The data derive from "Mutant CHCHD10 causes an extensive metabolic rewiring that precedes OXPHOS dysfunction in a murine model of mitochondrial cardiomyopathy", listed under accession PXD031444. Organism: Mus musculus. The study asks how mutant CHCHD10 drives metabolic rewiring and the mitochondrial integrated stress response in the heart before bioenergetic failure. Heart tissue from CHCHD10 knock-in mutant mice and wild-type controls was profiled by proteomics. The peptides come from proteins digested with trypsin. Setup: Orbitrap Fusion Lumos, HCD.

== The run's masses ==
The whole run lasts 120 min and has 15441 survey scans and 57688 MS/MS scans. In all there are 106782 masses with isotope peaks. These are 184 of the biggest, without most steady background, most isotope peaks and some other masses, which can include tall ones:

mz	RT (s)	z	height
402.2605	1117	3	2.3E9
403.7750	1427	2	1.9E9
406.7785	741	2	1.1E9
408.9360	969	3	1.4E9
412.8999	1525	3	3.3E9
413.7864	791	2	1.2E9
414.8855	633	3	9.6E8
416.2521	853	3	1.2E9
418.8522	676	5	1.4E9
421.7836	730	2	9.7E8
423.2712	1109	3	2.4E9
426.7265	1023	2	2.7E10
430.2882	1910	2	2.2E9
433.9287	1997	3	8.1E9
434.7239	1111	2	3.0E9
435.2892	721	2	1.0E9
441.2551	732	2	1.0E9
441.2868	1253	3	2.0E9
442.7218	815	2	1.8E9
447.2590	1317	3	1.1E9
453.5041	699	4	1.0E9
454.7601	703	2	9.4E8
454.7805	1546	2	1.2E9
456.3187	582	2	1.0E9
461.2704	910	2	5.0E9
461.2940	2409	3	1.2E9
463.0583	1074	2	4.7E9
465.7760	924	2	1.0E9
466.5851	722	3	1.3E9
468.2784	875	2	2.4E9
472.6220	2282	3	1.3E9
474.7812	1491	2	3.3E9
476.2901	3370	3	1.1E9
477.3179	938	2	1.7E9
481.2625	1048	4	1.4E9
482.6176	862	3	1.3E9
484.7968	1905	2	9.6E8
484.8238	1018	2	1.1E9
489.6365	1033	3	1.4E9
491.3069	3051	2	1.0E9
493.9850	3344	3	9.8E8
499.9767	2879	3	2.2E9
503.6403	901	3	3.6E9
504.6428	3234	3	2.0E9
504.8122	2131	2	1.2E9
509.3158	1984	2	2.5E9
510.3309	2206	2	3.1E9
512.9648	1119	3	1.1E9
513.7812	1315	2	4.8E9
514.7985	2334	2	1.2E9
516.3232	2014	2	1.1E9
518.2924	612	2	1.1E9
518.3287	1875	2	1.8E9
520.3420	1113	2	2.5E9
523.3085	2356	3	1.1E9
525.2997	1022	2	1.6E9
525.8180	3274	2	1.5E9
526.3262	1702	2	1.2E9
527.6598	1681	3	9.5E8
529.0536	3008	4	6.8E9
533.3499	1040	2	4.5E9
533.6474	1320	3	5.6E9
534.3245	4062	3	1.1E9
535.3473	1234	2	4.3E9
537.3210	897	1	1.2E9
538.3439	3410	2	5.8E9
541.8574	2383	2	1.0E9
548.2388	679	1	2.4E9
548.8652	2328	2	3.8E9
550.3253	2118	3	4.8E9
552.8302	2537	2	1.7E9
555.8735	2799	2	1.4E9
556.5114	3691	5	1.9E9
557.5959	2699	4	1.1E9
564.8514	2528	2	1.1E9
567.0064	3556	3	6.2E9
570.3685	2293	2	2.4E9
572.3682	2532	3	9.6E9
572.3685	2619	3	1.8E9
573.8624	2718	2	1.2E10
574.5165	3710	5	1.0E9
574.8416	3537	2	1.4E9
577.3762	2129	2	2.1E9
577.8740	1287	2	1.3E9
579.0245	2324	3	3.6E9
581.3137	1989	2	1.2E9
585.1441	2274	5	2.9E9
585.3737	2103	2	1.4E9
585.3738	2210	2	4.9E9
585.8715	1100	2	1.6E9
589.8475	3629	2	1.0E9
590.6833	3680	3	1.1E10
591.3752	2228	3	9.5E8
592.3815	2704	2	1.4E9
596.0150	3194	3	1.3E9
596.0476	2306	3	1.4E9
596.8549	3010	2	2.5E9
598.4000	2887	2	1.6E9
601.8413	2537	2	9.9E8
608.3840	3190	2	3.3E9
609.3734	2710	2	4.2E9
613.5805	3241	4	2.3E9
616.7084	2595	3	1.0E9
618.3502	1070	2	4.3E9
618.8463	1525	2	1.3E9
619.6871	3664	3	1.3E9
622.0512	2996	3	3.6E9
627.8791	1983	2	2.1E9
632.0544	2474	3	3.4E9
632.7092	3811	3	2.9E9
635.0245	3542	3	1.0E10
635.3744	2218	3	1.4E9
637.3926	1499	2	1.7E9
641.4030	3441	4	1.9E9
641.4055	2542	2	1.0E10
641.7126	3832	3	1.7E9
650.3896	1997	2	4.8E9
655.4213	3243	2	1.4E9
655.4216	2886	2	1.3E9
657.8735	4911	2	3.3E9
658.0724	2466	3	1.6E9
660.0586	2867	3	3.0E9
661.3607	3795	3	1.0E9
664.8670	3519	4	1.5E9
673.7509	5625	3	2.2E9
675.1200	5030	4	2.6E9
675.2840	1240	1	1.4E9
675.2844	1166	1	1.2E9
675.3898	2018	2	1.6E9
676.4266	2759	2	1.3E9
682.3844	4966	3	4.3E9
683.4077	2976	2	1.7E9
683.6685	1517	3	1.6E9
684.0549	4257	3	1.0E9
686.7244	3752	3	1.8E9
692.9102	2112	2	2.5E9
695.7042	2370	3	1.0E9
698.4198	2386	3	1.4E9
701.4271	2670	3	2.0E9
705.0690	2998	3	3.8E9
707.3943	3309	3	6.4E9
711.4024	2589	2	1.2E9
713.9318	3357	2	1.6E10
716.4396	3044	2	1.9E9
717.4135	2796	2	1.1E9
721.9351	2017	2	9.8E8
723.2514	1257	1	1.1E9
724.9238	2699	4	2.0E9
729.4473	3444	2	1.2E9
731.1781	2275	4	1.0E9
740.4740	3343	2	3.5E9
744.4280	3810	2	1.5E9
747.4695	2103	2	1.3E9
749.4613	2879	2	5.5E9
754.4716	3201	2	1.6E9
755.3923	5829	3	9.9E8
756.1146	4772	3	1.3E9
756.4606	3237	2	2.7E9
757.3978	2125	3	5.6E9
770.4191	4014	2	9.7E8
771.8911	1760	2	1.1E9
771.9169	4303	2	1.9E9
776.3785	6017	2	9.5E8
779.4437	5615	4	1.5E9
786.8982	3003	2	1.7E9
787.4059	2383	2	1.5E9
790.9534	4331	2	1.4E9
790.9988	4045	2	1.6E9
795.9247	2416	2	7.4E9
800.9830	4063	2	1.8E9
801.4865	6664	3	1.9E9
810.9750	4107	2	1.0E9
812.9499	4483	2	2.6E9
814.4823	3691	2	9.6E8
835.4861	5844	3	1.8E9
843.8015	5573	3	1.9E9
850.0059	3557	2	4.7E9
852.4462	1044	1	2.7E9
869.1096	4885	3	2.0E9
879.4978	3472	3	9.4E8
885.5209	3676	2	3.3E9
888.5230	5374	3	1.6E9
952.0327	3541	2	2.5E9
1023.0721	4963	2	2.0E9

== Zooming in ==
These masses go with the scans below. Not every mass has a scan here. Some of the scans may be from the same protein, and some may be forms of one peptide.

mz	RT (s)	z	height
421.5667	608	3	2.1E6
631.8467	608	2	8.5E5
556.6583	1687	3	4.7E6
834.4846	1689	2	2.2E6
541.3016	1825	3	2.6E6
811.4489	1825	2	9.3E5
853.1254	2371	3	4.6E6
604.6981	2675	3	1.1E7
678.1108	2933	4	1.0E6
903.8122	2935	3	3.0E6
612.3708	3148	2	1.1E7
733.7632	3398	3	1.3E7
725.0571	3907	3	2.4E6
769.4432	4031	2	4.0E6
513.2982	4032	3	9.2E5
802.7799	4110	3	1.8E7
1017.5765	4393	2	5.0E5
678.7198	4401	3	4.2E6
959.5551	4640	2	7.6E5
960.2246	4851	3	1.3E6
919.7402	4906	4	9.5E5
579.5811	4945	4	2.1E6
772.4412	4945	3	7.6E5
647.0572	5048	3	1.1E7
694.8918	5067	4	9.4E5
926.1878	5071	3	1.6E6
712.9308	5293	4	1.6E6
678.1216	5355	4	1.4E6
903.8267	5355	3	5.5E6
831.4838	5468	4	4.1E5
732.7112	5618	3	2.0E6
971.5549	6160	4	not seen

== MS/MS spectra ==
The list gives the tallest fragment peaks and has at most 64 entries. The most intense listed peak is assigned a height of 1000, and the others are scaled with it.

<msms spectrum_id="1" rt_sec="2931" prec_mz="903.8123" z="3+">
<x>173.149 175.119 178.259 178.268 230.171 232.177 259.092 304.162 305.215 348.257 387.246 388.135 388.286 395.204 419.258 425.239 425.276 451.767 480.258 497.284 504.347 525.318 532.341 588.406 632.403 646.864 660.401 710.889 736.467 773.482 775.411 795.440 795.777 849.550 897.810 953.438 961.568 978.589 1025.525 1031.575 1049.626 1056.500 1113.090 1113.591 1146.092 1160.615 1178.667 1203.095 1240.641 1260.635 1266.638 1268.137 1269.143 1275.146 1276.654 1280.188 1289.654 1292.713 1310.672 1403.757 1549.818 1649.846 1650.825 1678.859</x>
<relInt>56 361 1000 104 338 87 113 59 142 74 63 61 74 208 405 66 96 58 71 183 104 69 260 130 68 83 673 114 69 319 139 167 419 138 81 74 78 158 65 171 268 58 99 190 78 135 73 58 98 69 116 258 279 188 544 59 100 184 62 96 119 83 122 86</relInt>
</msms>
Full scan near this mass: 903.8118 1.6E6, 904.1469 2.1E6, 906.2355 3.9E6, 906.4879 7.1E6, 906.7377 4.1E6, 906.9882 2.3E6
Interpretation: (tmtpro)-NLQLEEEEQNEAELK(tmtpro)ER [0.99]
From: NEDD8 ultimate buster 1 (Nub1, P54729)
Fragment matches:
175.119: y1
304.162: y2
736.467: y3
849.550: y4
425.276: y4^2
978.589: y5
1049.626: y6
525.318: y6^2
1178.667: y7
1292.713: y8
646.864: y8^2
710.889: y9^2
1549.818: y10
775.411: y10^2
1678.859: y11
1025.525: y14^2
1146.092: y16^2
419.258: b1
532.341: b2
660.401: b3
773.482: b4
1031.575: b6
1160.615: b7
1289.654: b8
961.568: y5-NH3
1403.757: y9-NH3
504.347: a2
632.403: a3
897.810: parent-H2O^3
259.092: int. EE
388.135: int. EEE
305.215: tag ion

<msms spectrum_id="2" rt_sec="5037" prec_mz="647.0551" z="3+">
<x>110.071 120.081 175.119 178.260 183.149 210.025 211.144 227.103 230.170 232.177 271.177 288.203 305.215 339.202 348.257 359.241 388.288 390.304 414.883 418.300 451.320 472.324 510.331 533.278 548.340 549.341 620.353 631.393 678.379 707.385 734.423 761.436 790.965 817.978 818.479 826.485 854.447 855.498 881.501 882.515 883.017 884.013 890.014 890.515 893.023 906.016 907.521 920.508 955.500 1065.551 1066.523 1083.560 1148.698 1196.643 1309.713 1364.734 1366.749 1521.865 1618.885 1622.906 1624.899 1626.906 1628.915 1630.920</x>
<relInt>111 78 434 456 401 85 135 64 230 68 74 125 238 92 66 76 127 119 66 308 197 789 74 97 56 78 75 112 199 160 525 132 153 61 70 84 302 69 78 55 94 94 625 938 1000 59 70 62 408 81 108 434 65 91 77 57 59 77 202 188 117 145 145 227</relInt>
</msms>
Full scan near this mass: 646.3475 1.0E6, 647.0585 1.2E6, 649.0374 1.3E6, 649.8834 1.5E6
Interpretation: (tmtpro)-IMELEK(tmtpro)DLALR [0.99]
From: CAP-Gly domain-containing linker protein 1 (Clip1, Q922J3)
Fragment matches:
175.119: y1
288.203: y2
359.241: y3
472.324: y4
510.331: y6^2
1148.698: y7
631.393: y8^2
1521.865: y10
761.436: y10^2
418.300: b1
549.341: b2
678.379: b3
920.508: b5
734.423: b7^2
790.965: b8^2
826.485: b9^2
883.017: b10^2
271.177: y2-NH3
390.304: a1
305.215: tag ion

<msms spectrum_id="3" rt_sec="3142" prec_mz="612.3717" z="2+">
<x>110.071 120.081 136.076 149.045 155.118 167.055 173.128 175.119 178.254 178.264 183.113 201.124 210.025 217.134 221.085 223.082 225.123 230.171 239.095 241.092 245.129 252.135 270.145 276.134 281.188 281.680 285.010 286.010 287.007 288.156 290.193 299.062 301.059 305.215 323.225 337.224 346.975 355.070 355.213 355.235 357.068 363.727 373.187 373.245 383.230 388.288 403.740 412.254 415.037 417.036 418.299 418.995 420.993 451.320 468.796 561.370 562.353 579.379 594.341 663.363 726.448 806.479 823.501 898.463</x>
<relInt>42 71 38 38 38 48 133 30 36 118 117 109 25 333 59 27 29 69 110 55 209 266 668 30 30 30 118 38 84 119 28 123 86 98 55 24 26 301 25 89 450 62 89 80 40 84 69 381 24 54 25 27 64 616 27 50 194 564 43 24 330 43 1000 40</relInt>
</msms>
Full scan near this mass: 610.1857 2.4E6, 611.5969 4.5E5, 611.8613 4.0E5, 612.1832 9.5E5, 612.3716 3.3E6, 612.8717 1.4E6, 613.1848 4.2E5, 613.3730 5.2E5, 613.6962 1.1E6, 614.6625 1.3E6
Interpretation: LSSLPFQK(tmtpro) [0.99]
From: Nuclear transport factor 2 (Nutf2, P61971)
Fragment matches:
451.320: y1
579.379: y2
726.448: y3
823.501: y4
412.254: y4^2
468.796: y5^2
201.124: b2
288.156: b3
561.370: y2-H2O
562.353: y2-NH3
806.479: y4-NH3
403.740: y4-NH3^2
183.113: b2-H2O
270.145: b3-H2O
383.230: b4-H2O
173.128: a2
217.134: int. PF-CO
245.129: int. PF
276.134: int. FQ
373.187: int. PFQ
120.081: imm F
305.215: tag ion

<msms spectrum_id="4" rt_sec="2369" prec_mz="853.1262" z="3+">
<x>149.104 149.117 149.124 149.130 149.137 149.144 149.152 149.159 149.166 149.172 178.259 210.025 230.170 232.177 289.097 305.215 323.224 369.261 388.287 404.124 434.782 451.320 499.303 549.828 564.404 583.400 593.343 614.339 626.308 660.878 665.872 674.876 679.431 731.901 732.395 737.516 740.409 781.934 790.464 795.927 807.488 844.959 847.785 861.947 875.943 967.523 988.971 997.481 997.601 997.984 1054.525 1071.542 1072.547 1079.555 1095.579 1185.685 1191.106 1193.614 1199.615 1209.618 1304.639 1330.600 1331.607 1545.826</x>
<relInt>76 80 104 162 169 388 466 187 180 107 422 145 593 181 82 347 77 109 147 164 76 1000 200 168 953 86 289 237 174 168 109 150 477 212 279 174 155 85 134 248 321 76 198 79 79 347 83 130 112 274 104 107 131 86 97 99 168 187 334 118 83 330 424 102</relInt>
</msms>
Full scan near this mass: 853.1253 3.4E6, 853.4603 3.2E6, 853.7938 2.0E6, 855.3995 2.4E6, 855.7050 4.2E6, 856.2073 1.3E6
Interpretation: (tmtpro)-K(tmtpro)METSYNQC(cam)QDLK(tmtpro) [0.99]
From: CAP-Gly domain-containing linker protein 1 (Clip1, Q922J3)
Fragment matches:
451.320: y1
564.404: y2
679.431: y3
807.488: y4
967.523: y5
1095.579: y6
1209.618: y7
737.516: b1
369.261: b1^2
434.782: b2^2
997.601: b3
499.303: b3^2
549.828: b4^2
1185.685: b5
593.343: b5^2
674.876: b6^2
731.901: b7^2
795.927: b8^2
875.943: b9^2
997.481: b11^2
790.464: y4-NH3
665.872: b6-H2O^2
988.971: b11-NH3^2
289.097: int. QC(cam)
404.124: int. C(cam)QD
305.215: tag ion
997.984: b11^2 13C

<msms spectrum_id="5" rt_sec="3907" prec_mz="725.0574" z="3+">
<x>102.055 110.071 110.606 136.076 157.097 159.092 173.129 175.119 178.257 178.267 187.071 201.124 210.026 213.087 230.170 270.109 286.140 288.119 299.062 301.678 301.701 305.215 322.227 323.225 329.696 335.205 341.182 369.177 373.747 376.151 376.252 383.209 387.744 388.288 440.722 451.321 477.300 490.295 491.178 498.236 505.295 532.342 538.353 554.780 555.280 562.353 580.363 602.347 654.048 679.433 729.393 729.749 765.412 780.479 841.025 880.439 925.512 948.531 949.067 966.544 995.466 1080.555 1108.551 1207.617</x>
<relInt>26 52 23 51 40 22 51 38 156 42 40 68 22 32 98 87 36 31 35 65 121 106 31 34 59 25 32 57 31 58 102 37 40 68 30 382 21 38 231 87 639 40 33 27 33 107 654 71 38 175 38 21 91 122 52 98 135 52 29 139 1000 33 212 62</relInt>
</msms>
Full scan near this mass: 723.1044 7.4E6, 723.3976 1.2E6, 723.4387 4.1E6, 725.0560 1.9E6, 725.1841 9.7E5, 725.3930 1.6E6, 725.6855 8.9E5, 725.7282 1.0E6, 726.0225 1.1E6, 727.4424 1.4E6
Interpretation: (tmtpro)-AEPYDDIVGETVEK(tmtpro) [0.99]
From: Microtubule-associated protein 4 (Map4, P27546)
Fragment matches:
451.321: y1
580.363: y2
679.433: y3
780.479: y4
966.544: y6
376.252: b1
505.295: b2
602.347: b3
765.412: b4
880.439: b5
995.466: b6
1108.551: b7
1207.617: b8
562.353: y2-H2O
948.531: y6-H2O
477.300: a2
1080.555: a7
157.097: int. VG
173.129: int. TV-CO
187.071: int. GE
201.124: int. TV
270.109: int. GET-H2O
286.140: int. VGE
288.119: int. GET
376.151: int. PYD
491.178: int. PYDD
102.055: imm E
136.076: imm Y
305.215: tag ion

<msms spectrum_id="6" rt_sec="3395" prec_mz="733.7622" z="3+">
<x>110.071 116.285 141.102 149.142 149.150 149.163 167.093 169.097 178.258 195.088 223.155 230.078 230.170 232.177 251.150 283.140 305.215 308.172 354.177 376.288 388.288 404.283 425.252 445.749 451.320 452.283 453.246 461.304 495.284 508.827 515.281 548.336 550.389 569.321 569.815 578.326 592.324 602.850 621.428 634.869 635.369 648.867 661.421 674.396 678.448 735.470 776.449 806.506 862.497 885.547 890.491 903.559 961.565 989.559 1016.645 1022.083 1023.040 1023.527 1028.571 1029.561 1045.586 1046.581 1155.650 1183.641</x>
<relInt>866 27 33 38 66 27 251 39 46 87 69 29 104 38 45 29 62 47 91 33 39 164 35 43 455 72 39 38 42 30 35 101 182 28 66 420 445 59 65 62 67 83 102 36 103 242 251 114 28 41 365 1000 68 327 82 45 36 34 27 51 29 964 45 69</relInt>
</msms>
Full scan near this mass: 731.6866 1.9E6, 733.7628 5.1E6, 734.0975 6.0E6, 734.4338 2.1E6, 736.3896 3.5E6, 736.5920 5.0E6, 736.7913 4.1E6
Interpretation: (tmtpro)-VGSLDNVGHLPAGGAVK(tmtpro) [0.99]
From: Microtubule-associated protein 4 (Map4, P27546)
Fragment matches:
451.320: y1
550.389: y2
621.428: y3
678.448: y4
735.470: y5
806.506: y6
903.559: y7
452.283: y7^2
1016.645: y8
508.827: y8^2
404.283: b1
461.304: b2
548.336: b3
661.421: b4
776.449: b5
890.491: b6
989.559: b7
1046.581: b8
1183.641: b9
592.324: b9^2
648.867: b10^2
1028.571: b8-H2O
1029.561: b8-NH3
376.288: a1
862.497: a6
961.565: a7
1155.650: a9
141.102: int. PA-CO
167.093: int. GH-CO
169.097: int. PA
195.088: int. GH
223.155: int. HL-CO
230.078: int. DN
251.150: int. HL
283.140: int. PAGG
308.172: int. GHL
354.177: int. PAGGA
453.246: int. PAGGAV
110.071: imm H
305.215: tag ion

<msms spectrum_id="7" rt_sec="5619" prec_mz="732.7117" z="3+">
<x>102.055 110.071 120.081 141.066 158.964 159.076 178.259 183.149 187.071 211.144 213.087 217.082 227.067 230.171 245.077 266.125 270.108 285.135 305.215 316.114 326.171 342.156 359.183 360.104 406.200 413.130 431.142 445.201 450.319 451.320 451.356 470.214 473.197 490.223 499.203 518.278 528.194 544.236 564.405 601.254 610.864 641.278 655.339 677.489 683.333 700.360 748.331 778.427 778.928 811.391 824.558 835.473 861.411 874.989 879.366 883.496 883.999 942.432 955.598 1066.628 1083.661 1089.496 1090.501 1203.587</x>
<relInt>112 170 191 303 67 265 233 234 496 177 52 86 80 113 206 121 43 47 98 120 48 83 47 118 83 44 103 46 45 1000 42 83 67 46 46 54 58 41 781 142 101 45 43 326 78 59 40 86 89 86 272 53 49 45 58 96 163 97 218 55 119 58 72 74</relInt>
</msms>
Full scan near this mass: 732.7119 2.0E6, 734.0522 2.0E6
Interpretation: ADEDPIMGFHQMFLLK(tmtpro) [0.99]
From: Nuclear transport factor 2 (Nutf2, P61971)
Fragment matches:
451.320: y1
564.405: y2
677.489: y3
824.558: y4
955.598: y5
1083.661: y6
610.864: y7^2
778.427: y10^2
883.496: y12^2
187.071: b2
316.114: b3
431.142: b4
528.194: b5
641.278: b6
1066.628: y6-NH3
874.989: y12-NH3^2
413.130: b4-H2O
159.076: a2
183.149: int. PI-CO
211.144: int. PI
213.087: int. DP
217.082: int. DE-CO
227.067: int. DE-H2O
245.077: int. DE
266.125: int. HQ
285.135: int. FH
326.171: int. DPI
342.156: int. GFH
360.104: int. DED
470.214: int. GFHQ
473.197: int. MGFH
544.236: int. FHQM
683.333: int. PIMGFH
102.055: imm E
110.071: imm H
120.081: imm F
305.215: tag ion
778.928: y10^2 13C
883.999: y12^2 13C

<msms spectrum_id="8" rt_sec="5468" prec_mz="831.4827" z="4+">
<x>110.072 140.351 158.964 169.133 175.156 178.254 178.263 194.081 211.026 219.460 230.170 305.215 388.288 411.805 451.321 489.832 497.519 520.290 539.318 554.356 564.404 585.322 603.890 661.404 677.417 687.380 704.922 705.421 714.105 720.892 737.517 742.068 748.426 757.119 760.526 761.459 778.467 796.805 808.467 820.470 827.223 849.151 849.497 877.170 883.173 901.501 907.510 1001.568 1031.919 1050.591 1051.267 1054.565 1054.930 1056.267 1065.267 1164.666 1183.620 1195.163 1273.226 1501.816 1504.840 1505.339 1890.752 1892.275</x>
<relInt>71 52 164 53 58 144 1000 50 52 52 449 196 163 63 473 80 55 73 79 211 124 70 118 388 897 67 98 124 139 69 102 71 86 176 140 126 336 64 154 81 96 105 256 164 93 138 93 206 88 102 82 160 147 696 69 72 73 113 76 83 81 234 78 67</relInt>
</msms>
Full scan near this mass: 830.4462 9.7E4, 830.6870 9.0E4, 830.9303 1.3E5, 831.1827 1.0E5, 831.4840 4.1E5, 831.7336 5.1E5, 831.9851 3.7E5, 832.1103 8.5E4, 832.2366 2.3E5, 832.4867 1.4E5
Interpretation: (tmtpro)-K(tmtpro)LQEVDSLWK(tmtpro)EFETPEK(tmtpro) [0.99]
From: Nucleolar protein 58 (Nop58, Q6DFW4)
Fragment matches:
451.321: y1
677.417: y3
778.467: y4
907.510: y5
1054.565: y6
1183.620: y7
808.467: y8^2
539.318: y8^3
901.501: y9^2
1001.568: y11^2
737.517: b1
489.832: b3^2
554.356: b4^2
603.890: b5^2
661.404: b6^2
704.922: b7^2
761.459: b8^2
714.105: b10^3
757.119: b11^3
1273.226: b13^2
849.151: b13^3
827.223: parent-NH3^4
305.215: tag ion
705.421: b7^2 13C

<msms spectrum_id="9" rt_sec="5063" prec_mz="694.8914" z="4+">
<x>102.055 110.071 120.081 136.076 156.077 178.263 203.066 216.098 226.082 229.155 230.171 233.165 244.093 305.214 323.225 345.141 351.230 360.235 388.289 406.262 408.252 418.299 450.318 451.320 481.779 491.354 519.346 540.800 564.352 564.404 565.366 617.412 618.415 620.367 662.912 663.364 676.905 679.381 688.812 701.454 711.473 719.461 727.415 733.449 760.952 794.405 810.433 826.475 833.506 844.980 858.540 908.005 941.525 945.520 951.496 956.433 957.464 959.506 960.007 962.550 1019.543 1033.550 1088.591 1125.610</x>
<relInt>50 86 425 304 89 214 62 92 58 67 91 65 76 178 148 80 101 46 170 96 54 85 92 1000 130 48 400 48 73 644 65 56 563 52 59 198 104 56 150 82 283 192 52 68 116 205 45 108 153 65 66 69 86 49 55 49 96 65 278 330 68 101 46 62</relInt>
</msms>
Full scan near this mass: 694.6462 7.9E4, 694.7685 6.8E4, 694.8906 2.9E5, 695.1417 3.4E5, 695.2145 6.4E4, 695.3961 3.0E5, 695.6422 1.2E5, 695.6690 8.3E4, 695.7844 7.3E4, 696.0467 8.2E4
Interpretation: (tmtpro)-TIVTNEYMK(tmtpro)DDFFIK(tmtpro) [0.99]
From: Phosphatidylinositol transfer protein beta isoform (Pitpnb, P53811)
Fragment matches:
451.320: y1
564.404: y2
711.473: y3
858.540: y4
1088.591: y6
760.952: y7^2
826.475: y8^2
908.005: y9^2
406.262: b1
519.346: b2
618.415: b3
719.461: b4
833.506: b5
962.550: b6
1125.610: b7
844.980: b9^2
960.007: b11^2
1033.550: b12^2
701.454: b4-H2O
945.520: b6-NH3
951.496: b11-NH3^2
491.354: a2
216.098: int. TN
226.082: int. NE-H2O
244.093: int. NE
345.141: int. TNE
564.352: int. MK(tmtpro)
663.364: int. K(tmtpro)DD
679.381: int. MK(tmtpro)D
727.415: int. YMK(tmtpro)
794.405: int. MK(tmtpro)DD
810.433: int. K(tmtpro)DDF
102.055: imm E
120.081: imm F
136.076: imm Y
305.214: tag ion

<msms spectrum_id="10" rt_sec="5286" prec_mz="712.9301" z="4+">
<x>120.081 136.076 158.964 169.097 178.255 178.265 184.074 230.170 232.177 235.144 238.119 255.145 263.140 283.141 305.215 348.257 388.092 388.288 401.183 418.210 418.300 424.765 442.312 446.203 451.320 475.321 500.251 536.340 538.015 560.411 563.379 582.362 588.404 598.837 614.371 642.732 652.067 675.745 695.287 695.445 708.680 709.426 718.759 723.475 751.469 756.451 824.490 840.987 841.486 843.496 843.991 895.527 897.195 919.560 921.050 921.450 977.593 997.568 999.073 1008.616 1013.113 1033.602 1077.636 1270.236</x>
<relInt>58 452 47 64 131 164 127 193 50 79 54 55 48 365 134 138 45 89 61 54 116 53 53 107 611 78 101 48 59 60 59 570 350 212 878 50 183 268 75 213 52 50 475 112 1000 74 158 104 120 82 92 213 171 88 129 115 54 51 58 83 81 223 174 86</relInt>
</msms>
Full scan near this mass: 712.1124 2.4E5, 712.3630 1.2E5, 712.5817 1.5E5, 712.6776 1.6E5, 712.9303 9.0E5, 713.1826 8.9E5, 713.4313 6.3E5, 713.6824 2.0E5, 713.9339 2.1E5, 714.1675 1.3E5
Interpretation: (tmtpro)-AK(tmtpro)EK(tmtpro)LENDIAEIMK(tmtpro) [0.99]
From: CAP-Gly domain-containing linker protein 1 (Clip1, Q922J3)
Fragment matches:
451.320: y1
582.362: y2
695.445: y3
824.490: y4
895.527: y5
1008.616: y6
538.015: b6^3
921.050: b8^2
614.371: b8^3
977.593: b9^2
652.067: b9^3
1013.113: b10^2
675.745: b10^3
1077.636: b11^2
718.759: b11^3
756.451: b12^3
348.257: a1
708.680: parent-NH3^4
305.215: tag ion

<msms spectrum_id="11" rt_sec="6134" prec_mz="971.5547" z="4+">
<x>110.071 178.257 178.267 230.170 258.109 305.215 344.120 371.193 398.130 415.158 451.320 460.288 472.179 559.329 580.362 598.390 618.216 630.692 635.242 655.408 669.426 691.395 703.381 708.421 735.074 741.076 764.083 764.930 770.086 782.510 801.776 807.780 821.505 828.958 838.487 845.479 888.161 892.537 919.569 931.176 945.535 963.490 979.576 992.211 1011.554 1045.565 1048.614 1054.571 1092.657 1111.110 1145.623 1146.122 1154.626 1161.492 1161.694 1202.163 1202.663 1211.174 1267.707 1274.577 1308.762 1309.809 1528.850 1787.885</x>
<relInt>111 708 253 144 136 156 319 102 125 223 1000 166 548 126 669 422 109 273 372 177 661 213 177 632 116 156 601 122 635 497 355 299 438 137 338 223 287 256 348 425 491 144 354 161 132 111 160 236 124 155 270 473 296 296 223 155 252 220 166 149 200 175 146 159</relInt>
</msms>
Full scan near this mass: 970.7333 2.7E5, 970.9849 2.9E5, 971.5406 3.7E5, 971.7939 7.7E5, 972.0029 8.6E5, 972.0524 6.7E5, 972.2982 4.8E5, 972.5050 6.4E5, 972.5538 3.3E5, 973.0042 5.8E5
Interpretation: (tmtpro)-RLESSK(tmtpro)PPGDVDMSLSLLQEISALQEK(tmtpro) [0.90]
From: CAP-Gly domain-containing linker protein 1 (Clip1, Q922J3)
Fragment matches:
451.320: y1
580.362: y2
708.421: y3
821.505: y4
892.537: y5
979.576: y6
1092.657: y7
1309.809: b6
655.408: b6^2
838.487: b10^2
559.329: b10^3
945.535: b12^2
630.692: b12^3
1054.571: b14^2
703.381: b14^3
1111.110: b15^2
741.076: b15^3
1154.626: b16^2
770.086: b16^3
1211.174: b17^2
807.780: b17^3
1267.707: b18^2
845.479: b18^3
888.161: b19^3
931.176: b20^3
691.395: y3-NH3
1045.565: b14-H2O^2
1145.623: b16-H2O^2
1146.122: b16-NH3^2
1202.163: b17-H2O^2
1202.663: b17-NH3^2
258.109: int. QE
371.193: int. LQE
305.215: tag ion

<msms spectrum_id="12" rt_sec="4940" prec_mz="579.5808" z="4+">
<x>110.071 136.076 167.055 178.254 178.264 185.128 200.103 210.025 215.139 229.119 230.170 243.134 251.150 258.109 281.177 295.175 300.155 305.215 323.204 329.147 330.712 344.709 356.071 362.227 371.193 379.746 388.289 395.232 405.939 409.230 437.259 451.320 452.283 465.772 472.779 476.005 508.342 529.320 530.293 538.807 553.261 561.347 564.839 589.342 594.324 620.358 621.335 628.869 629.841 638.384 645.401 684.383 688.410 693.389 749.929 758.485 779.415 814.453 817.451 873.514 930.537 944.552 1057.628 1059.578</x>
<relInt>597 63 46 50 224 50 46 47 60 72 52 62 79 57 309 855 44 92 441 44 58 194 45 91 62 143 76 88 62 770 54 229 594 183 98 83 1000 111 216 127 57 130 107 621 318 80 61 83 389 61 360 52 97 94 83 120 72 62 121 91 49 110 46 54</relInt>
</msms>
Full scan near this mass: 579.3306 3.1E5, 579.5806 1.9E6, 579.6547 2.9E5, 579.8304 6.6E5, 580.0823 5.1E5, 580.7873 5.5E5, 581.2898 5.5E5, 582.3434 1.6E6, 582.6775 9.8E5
Interpretation: (tmtpro)-FHVELEQALADLHGK(tmtpro) [0.99]
From: 5-aminolevulinate synthase, non-specific, mitochondrial (Alas1, Q8VC19)
Fragment matches:
451.320: y1
508.342: y2
645.401: y3
323.204: y3^2
758.485: y4
379.746: y4^2
873.514: y5
437.259: y5^2
944.552: y6
472.779: y6^2
1057.628: y7
529.320: y7^2
564.839: y8^2
628.869: y9^2
693.389: y10^2
749.929: y11^2
814.453: y12^2
452.283: b1
589.342: b2
295.175: b2^2
688.410: b3
344.709: b3^2
817.451: b4
409.230: b4^2
930.537: b5
465.772: b5^2
1059.578: b6
530.293: b6^2
594.324: b7^2
629.841: b8^2
779.415: b11^2
620.358: y9-NH3^2
684.383: y10-H2O^2
561.347: a2
185.128: int. AL
200.103: int. QA
215.139: int. EL-CO
229.119: int. VE
243.134: int. EL
251.150: int. LH
258.109: int. EQ
300.155: int. LAD
329.147: int. EQA
371.193: int. LEQ
110.071: imm H
305.215: tag ion

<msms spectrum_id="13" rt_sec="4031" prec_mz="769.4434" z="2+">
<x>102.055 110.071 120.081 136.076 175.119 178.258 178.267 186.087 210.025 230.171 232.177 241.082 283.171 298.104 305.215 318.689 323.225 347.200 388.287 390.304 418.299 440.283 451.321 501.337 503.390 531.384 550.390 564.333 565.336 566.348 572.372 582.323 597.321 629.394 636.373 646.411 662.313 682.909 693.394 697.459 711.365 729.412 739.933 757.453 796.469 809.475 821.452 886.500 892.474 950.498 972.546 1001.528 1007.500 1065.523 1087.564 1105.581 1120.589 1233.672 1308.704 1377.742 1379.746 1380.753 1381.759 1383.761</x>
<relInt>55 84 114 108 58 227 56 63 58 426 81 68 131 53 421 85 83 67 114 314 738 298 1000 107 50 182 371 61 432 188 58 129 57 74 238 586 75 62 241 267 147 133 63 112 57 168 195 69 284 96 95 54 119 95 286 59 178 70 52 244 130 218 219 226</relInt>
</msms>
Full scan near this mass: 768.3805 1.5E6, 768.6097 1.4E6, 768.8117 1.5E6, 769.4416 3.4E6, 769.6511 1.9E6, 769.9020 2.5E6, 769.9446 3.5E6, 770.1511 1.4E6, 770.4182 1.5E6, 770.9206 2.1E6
Interpretation: (tmtpro)-LLDYYDK(tmtpro) [0.99]
From: Malonate--CoA ligase ACSF3, mitochondrial (Acsf3, Q3URE1)
Fragment matches:
451.321: y1
566.348: y2
729.412: y3
892.474: y4
1007.500: y5
1120.589: y6
418.299: b1
531.384: b2
646.411: b3
809.475: b4
972.546: b5
1087.564: b6
390.304: a1
503.390: a2
136.076: imm Y
305.215: tag ion

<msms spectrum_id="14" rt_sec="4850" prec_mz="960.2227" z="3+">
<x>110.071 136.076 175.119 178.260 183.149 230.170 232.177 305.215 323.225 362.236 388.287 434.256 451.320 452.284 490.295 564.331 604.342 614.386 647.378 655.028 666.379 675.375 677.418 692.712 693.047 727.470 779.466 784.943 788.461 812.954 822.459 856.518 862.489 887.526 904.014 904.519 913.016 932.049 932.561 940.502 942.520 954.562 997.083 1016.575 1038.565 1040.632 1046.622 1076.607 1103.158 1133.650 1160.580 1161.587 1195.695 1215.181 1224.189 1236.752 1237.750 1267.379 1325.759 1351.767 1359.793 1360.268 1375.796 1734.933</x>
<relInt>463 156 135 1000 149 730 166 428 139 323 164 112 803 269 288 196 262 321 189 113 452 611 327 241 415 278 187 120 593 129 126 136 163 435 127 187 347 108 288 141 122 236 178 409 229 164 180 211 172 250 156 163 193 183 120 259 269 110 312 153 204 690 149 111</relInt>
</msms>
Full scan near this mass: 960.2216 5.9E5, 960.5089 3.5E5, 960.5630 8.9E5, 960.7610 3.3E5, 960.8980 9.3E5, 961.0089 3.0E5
Interpretation: (tmtpro)-GQNALVELQTQRPVALELYK(tmtpro) [0.90]
From: HBS1-like protein (Hbs1l, Q69ZS7)
Fragment matches:
451.320: y1
614.386: y2
727.470: y3
856.518: y4
1040.632: y6
1236.752: y8
932.049: y13^2
362.236: b1
490.295: b2
604.342: b3
675.375: b4
788.461: b5
887.526: b6
1016.575: b7
1076.607: b17^2
812.954: b12-H2O^2
647.378: a4
954.562: parent-NH3^3
136.076: imm Y
305.215: tag ion
1237.750: y8 13C

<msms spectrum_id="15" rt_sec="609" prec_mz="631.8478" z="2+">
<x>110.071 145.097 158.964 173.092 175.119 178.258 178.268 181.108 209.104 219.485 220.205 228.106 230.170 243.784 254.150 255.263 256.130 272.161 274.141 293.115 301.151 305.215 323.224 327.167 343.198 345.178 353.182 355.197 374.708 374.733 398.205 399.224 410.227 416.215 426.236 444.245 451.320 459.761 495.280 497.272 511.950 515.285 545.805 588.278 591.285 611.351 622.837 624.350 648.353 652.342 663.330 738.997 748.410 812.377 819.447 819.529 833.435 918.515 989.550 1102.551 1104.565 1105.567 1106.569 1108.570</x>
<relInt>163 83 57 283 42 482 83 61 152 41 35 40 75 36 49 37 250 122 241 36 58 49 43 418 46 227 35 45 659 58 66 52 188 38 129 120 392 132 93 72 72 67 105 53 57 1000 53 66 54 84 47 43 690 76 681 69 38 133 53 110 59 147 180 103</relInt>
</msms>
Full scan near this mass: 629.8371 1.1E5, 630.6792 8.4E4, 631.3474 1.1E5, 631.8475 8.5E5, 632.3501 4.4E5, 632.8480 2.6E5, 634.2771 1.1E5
Interpretation: TATAVAHC(cam)K(tmtpro) [0.99]
From: Small ribosomal subunit protein uS9 (Rps16, P14131)
Fragment matches:
451.320: y1
611.351: y2
748.410: y3
819.447: y4
410.227: y4^2
918.515: y5
459.761: y5^2
989.550: y6
495.280: y6^2
545.805: y7^2
173.092: b2
274.141: b3
345.178: b4
444.245: b5
515.285: b6
652.342: b7
812.377: b8
256.130: b3-H2O
327.167: b4-H2O
426.236: b5-H2O
497.272: b6-H2O
145.097: a2
624.350: a7
622.837: parent-H2O^2
181.108: int. AH-CO
209.104: int. AH
254.150: int. TAV-H2O
272.161: int. TAV
343.198: int. ATAV
110.071: imm H
305.215: tag ion

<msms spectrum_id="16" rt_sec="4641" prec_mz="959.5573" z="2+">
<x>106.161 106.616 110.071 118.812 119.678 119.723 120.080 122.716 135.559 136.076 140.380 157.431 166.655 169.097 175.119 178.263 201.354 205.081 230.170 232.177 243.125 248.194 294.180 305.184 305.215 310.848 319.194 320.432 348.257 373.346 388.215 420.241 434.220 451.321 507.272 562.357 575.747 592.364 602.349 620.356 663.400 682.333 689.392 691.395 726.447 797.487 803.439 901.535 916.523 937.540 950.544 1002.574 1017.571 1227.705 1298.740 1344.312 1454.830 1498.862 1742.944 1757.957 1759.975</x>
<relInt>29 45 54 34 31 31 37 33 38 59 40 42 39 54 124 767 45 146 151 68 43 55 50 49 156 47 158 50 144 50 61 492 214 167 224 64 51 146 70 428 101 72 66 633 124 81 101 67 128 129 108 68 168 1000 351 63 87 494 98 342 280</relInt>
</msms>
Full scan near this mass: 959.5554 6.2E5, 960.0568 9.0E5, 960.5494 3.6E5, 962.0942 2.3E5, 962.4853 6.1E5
Interpretation: no peptide assigned

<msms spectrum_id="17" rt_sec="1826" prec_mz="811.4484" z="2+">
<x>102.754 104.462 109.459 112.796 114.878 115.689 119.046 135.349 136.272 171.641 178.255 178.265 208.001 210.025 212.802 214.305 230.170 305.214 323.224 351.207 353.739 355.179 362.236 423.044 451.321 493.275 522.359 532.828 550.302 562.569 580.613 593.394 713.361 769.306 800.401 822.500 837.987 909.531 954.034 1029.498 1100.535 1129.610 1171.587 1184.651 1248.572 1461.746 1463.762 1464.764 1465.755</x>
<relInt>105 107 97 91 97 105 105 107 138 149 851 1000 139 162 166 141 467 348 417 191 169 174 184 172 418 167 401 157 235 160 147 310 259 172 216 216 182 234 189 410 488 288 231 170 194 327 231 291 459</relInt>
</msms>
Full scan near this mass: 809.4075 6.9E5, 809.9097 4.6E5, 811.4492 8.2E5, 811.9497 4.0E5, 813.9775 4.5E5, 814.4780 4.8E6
Interpretation: (tmtpro)-GMGYSTQAAK(tmtpro) [0.99]
From: NEDD8 ultimate buster 1 (Nub1, P54729)
Fragment matches:
451.321: y1
522.359: y2
593.394: y3
822.500: y5
909.531: y6
1129.610: y8
362.236: b1
493.275: b2
550.302: b3
713.361: b4
800.401: b5
1029.498: b7
1100.535: b8
305.214: tag ion

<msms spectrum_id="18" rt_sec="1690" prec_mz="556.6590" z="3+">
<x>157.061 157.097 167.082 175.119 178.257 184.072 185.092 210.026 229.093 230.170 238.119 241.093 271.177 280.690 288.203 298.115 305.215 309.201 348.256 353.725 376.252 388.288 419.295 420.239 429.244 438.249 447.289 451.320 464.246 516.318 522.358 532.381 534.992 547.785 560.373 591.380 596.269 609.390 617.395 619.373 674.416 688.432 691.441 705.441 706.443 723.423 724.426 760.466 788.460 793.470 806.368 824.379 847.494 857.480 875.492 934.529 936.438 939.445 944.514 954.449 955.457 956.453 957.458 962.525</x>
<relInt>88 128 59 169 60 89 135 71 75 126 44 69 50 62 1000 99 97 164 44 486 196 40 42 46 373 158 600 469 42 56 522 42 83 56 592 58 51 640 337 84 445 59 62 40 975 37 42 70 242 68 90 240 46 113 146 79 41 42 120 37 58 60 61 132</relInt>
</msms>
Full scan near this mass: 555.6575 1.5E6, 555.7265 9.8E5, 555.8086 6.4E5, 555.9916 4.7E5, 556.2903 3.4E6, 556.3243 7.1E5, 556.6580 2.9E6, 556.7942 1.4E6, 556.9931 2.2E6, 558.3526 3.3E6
Interpretation: (tmtpro)-AALGGNSSPSAK(tmtpro) [0.99]
From: Large ribosomal subunit protein P2 (Rplp2, P99027)
Fragment matches:
451.320: y1
522.358: y2
609.390: y3
706.443: y4
353.725: y4^2
793.470: y5
376.252: b1
447.289: b2
560.373: b3
617.395: b4
674.416: b5
788.460: b6
875.492: b7
962.525: b8
591.380: y3-H2O
688.432: y4-H2O
857.480: b7-H2O
944.514: b8-H2O
348.256: a1
419.295: a2
532.381: a3
760.466: a6
847.494: a7
934.529: a8
157.097: int. SP-CO
167.082: int. SP-H2O
185.092: int. SP
229.093: int. GGN
305.215: tag ion

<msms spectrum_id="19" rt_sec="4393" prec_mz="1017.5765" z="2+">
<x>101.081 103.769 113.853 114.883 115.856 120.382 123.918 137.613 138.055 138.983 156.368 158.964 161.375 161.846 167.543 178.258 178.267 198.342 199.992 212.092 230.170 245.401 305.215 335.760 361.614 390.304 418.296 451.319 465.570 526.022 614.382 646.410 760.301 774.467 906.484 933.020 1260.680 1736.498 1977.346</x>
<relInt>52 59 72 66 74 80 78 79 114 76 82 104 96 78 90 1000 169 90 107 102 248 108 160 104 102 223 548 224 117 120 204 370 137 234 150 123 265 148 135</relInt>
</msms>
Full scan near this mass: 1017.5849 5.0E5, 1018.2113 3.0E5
Interpretation: (tmtpro)-LLDQPSGLYEYK(tmtpro) [0.99]
From: Phosphatidylcholine transfer protein (Pctp, P53808)
Fragment matches:
451.319: y1
614.382: y2
906.484: y4
1260.680: y8
418.296: b1
646.410: b3
774.467: b4
390.304: a1
305.215: tag ion

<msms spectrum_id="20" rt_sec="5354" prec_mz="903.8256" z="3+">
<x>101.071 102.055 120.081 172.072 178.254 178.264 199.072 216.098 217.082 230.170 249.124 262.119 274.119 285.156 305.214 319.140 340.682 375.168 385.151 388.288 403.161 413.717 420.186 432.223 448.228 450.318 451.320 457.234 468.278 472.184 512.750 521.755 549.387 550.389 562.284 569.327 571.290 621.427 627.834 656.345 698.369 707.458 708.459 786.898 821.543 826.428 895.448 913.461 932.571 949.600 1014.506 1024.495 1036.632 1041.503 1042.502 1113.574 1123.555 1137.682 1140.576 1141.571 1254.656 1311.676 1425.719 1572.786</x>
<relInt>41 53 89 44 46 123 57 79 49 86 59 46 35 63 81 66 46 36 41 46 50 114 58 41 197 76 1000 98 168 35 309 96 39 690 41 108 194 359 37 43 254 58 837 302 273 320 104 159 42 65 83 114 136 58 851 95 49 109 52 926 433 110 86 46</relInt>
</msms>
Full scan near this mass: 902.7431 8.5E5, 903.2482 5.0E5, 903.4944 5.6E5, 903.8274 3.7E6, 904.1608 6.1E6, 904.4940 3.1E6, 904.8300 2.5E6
Interpretation: (tmtpro)-YTEQSEVIGNFTSQLSAVK(tmtpro) [0.99]
From: CAP-Gly domain-containing linker protein 1 (Clip1, Q922J3)
Fragment matches:
451.320: y1
550.389: y2
621.427: y3
708.459: y4
821.543: y5
949.600: y6
1036.632: y7
1137.682: y8
468.278: b1
569.327: b2
698.369: b3
826.428: b4
913.461: b5
1042.502: b6
1141.571: b7
1254.656: b8
1311.676: b9
1425.719: b10
1572.786: b11
932.571: y6-NH3
895.448: b5-H2O
1024.495: b6-H2O
1123.555: b7-H2O
1014.506: a6
1113.574: a7
172.072: int. GN
199.072: int. SE-H2O
216.098: int. QS
217.082: int. SE
249.124: int. FT
262.119: int. NF
285.156: int. IGN
319.140: int. GNF
420.186: int. GNFT
432.223: int. IGNF
101.071: imm Q
102.055: imm E
120.081: imm F
305.214: tag ion

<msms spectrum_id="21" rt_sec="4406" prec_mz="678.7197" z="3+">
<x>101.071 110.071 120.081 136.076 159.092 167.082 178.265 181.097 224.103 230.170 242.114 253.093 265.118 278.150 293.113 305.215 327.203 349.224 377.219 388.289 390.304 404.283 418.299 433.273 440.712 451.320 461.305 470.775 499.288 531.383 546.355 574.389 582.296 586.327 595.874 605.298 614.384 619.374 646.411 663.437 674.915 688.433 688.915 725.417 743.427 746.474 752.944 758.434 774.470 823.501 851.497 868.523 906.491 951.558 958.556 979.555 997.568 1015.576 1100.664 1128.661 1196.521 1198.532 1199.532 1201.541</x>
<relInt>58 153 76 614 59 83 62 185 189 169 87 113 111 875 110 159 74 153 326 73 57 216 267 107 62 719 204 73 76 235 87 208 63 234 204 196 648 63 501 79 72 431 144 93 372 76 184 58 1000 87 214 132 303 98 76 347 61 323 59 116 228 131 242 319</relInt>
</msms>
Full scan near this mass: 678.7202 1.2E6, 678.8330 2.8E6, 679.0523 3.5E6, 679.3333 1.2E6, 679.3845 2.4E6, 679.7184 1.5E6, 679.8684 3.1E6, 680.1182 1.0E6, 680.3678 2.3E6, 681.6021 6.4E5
The same neutral mass as scan 19, at another charge and at about the same time. The peaks in common include that scan's b1, b3, b4, y1, y2 and y4.
Interpretation: (tmtpro)-LLDQPSGLYEYK(tmtpro) [0.99]
From: Phosphatidylcholine transfer protein (Pctp, P53808)
Fragment matches:
451.320: y1
614.384: y2
743.427: y3
906.491: y4
418.299: b1
531.383: b2
646.411: b3
774.470: b4
958.556: b6
1015.576: b7
1128.661: b8
725.417: y3-H2O
997.568: b7-H2O
390.304: a1
746.474: a4
1100.664: a8
224.103: int. PSG-H2O
242.114: int. PSG
265.118: int. YE-CO
293.113: int. YE
101.071: imm Q
136.076: imm Y
305.215: tag ion

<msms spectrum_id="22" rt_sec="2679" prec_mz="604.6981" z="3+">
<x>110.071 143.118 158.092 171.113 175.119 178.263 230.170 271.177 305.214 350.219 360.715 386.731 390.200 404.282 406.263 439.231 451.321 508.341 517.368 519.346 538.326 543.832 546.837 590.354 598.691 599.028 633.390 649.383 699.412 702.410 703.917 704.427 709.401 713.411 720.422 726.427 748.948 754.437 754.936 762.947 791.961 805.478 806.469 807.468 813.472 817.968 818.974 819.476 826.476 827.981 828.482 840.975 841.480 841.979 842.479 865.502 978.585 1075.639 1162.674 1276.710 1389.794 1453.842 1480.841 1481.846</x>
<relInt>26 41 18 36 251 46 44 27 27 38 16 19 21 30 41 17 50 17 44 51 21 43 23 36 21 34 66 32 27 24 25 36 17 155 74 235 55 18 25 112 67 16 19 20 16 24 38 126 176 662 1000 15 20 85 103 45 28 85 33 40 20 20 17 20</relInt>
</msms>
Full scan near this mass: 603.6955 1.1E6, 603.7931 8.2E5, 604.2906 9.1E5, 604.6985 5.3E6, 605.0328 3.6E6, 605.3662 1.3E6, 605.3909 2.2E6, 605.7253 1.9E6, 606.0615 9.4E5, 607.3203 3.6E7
Interpretation: (tmtpro)-TINSPLRPNQVIR [0.99]
From: Complement C1q subcomponent subunit B (C1qb, P14106)
Fragment matches:
175.119: y1
726.427: y6
546.837: y9^2
590.354: y10^2
703.917: y12^2
406.263: b1
519.346: b2
633.390: b3
720.422: b4
543.832: b7^2
649.383: b9^2
713.411: b10^2
762.947: b11^2
158.092: y1-NH3
271.177: y2-NH3
709.401: y6-NH3
865.502: y7-NH3
978.585: y8-NH3
1075.639: y9-NH3
538.326: y9-NH3^2
1162.674: y10-NH3
1276.710: y11-NH3
1389.794: y12-NH3
702.410: b4-H2O
754.437: b11-NH3^2
598.691: parent-H2O^3
599.028: parent-NH3^3
439.231: int. PNQV
305.214: tag ion
754.936: b11-NH3^2 13C

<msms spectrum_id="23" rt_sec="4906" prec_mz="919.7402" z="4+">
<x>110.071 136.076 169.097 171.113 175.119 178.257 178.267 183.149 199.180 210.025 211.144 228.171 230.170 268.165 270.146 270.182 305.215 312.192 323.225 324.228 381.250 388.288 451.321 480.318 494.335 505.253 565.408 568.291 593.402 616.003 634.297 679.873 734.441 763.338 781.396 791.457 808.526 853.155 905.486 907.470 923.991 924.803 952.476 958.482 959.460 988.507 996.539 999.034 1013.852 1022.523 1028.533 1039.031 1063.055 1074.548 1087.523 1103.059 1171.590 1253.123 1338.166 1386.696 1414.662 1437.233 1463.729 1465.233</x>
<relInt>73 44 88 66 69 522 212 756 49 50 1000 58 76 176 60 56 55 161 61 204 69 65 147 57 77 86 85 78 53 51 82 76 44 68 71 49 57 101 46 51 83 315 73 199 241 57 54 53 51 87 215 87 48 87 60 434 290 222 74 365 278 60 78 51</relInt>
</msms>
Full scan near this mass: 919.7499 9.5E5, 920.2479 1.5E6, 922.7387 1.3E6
Interpretation: LGVPLLPLTPAVYHGATEK(tmtpro)PTEQPVEESGWR [0.90]
From: Malonate--CoA ligase ACSF3, mitochondrial (Acsf3, Q3URE1)
Fragment matches:
175.119: y1
505.253: y4
634.297: y5
763.338: y6
959.460: y8
1087.523: y9
1414.662: y12
923.991: y13^2
988.507: y14^2
1039.031: y15^2
1074.548: y16^2
1103.059: y17^2
1171.590: y18^2
781.396: y18^3
1253.123: y19^2
1338.166: y21^2
1386.696: y22^2
924.803: y22^3
1437.233: y23^2
958.482: y23^3
1028.533: y25^3
171.113: b2
270.182: b3
480.318: b5
593.402: b6
791.457: b16-H2O^2
565.408: a6
169.097: int. PA
183.149: int. PL-CO
211.144: int. PL
268.165: int. PAV
270.146: int. TPA
312.192: int. PLT
324.228: int. PLL
568.291: int. PAVYH
734.441: int. ATEK(tmtpro)
110.071: imm H
136.076: imm Y
305.215: tag ion

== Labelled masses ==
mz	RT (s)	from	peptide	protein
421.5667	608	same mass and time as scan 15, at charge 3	TATAVAHC(cam)K(tmtpro)	Rps16
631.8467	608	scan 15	TATAVAHC(cam)K(tmtpro)	Rps16
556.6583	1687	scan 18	(tmtpro)-AALGGNSSPSAK(tmtpro)	Rplp2
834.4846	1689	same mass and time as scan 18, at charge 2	(tmtpro)-AALGGNSSPSAK(tmtpro)	Rplp2
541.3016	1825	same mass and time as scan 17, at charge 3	(tmtpro)-GMGYSTQAAK(tmtpro)	Nub1
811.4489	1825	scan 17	(tmtpro)-GMGYSTQAAK(tmtpro)	Nub1
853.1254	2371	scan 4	(tmtpro)-K(tmtpro)METSYNQC(cam)QDLK(tmtpro)	Clip1
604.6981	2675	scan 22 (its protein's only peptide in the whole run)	(tmtpro)-TINSPLRPNQVIR	C1qb (rests on one peptide)
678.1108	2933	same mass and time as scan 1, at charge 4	(tmtpro)-NLQLEEEEQNEAELK(tmtpro)ER	Nub1
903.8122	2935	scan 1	(tmtpro)-NLQLEEEEQNEAELK(tmtpro)ER	Nub1
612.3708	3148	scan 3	LSSLPFQK(tmtpro)	Nutf2
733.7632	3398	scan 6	(tmtpro)-VGSLDNVGHLPAGGAVK(tmtpro)	Map4
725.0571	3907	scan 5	(tmtpro)-AEPYDDIVGETVEK(tmtpro)	Map4
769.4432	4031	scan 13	(tmtpro)-LLDYYDK(tmtpro)	Acsf3
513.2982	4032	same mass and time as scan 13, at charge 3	(tmtpro)-LLDYYDK(tmtpro)	Acsf3
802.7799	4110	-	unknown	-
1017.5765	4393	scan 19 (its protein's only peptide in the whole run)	(tmtpro)-LLDQPSGLYEYK(tmtpro)	Pctp (rests on one peptide)
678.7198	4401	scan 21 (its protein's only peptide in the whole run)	(tmtpro)-LLDQPSGLYEYK(tmtpro)	Pctp (rests on one peptide)
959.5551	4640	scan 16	unknown	-
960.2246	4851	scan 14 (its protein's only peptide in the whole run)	(tmtpro)-GQNALVELQTQRPVALELYK(tmtpro)	Hbs1l (rests on one peptide)
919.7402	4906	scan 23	LGVPLLPLTPAVYHGATEK(tmtpro)PTEQPVEESGWR	Acsf3
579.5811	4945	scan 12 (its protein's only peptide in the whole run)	(tmtpro)-FHVELEQALADLHGK(tmtpro)	Alas1 (rests on one peptide)
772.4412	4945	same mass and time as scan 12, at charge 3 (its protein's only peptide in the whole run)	(tmtpro)-FHVELEQALADLHGK(tmtpro)	Alas1 (rests on one peptide)
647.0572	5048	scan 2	(tmtpro)-IMELEK(tmtpro)DLALR	Clip1
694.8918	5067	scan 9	(tmtpro)-TIVTNEYMK(tmtpro)DDFFIK(tmtpro)	Pitpnb
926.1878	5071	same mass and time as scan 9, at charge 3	(tmtpro)-TIVTNEYMK(tmtpro)DDFFIK(tmtpro)	Pitpnb
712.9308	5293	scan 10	(tmtpro)-AK(tmtpro)EK(tmtpro)LENDIAEIMK(tmtpro)	Clip1
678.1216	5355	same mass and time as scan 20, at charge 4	(tmtpro)-YTEQSEVIGNFTSQLSAVK(tmtpro)	Clip1
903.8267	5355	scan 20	(tmtpro)-YTEQSEVIGNFTSQLSAVK(tmtpro)	Clip1
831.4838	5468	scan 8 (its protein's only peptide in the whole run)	(tmtpro)-K(tmtpro)LQEVDSLWK(tmtpro)EFETPEK(tmtpro)	Nop58 (rests on one peptide)
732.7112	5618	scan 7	ADEDPIMGFHQMFLLK(tmtpro)	Nutf2
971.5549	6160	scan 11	(tmtpro)-RLESSK(tmtpro)PPGDVDMSLSLLQEISALQEK(tmtpro)	Clip1

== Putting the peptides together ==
- Scans 1 and 17: 2 peptides of NEDD8 ultimate buster 1 (Nub1, P54729). These scans cover residues 169-185 and 440-449 of its 614 residues.
- Scans 2, 4, 10, 11 and 20: 5 peptides of CAP-Gly domain-containing linker protein 1 (Clip1, Q922J3). These scans cover residues 465-475, 485-511, 705-723, 875-888 and 967-979 of its 1391 residues.
- Scans 3 and 7: 2 peptides of Nuclear transport factor 2 (Nutf2, P61971). These scans cover residues 56-63 and 91-106 of its 127 residues.
- Scans 5 and 6: 2 peptides of Microtubule-associated protein 4 (Map4, P27546). These scans cover residues 31-44 and 1044-1060 of its 1125 residues.
- Scans 13 and 23: 2 peptides of Malonate--CoA ligase ACSF3, mitochondrial (Acsf3, Q3URE1). These scans cover residues 163-193 and 300-306 of its 583 residues.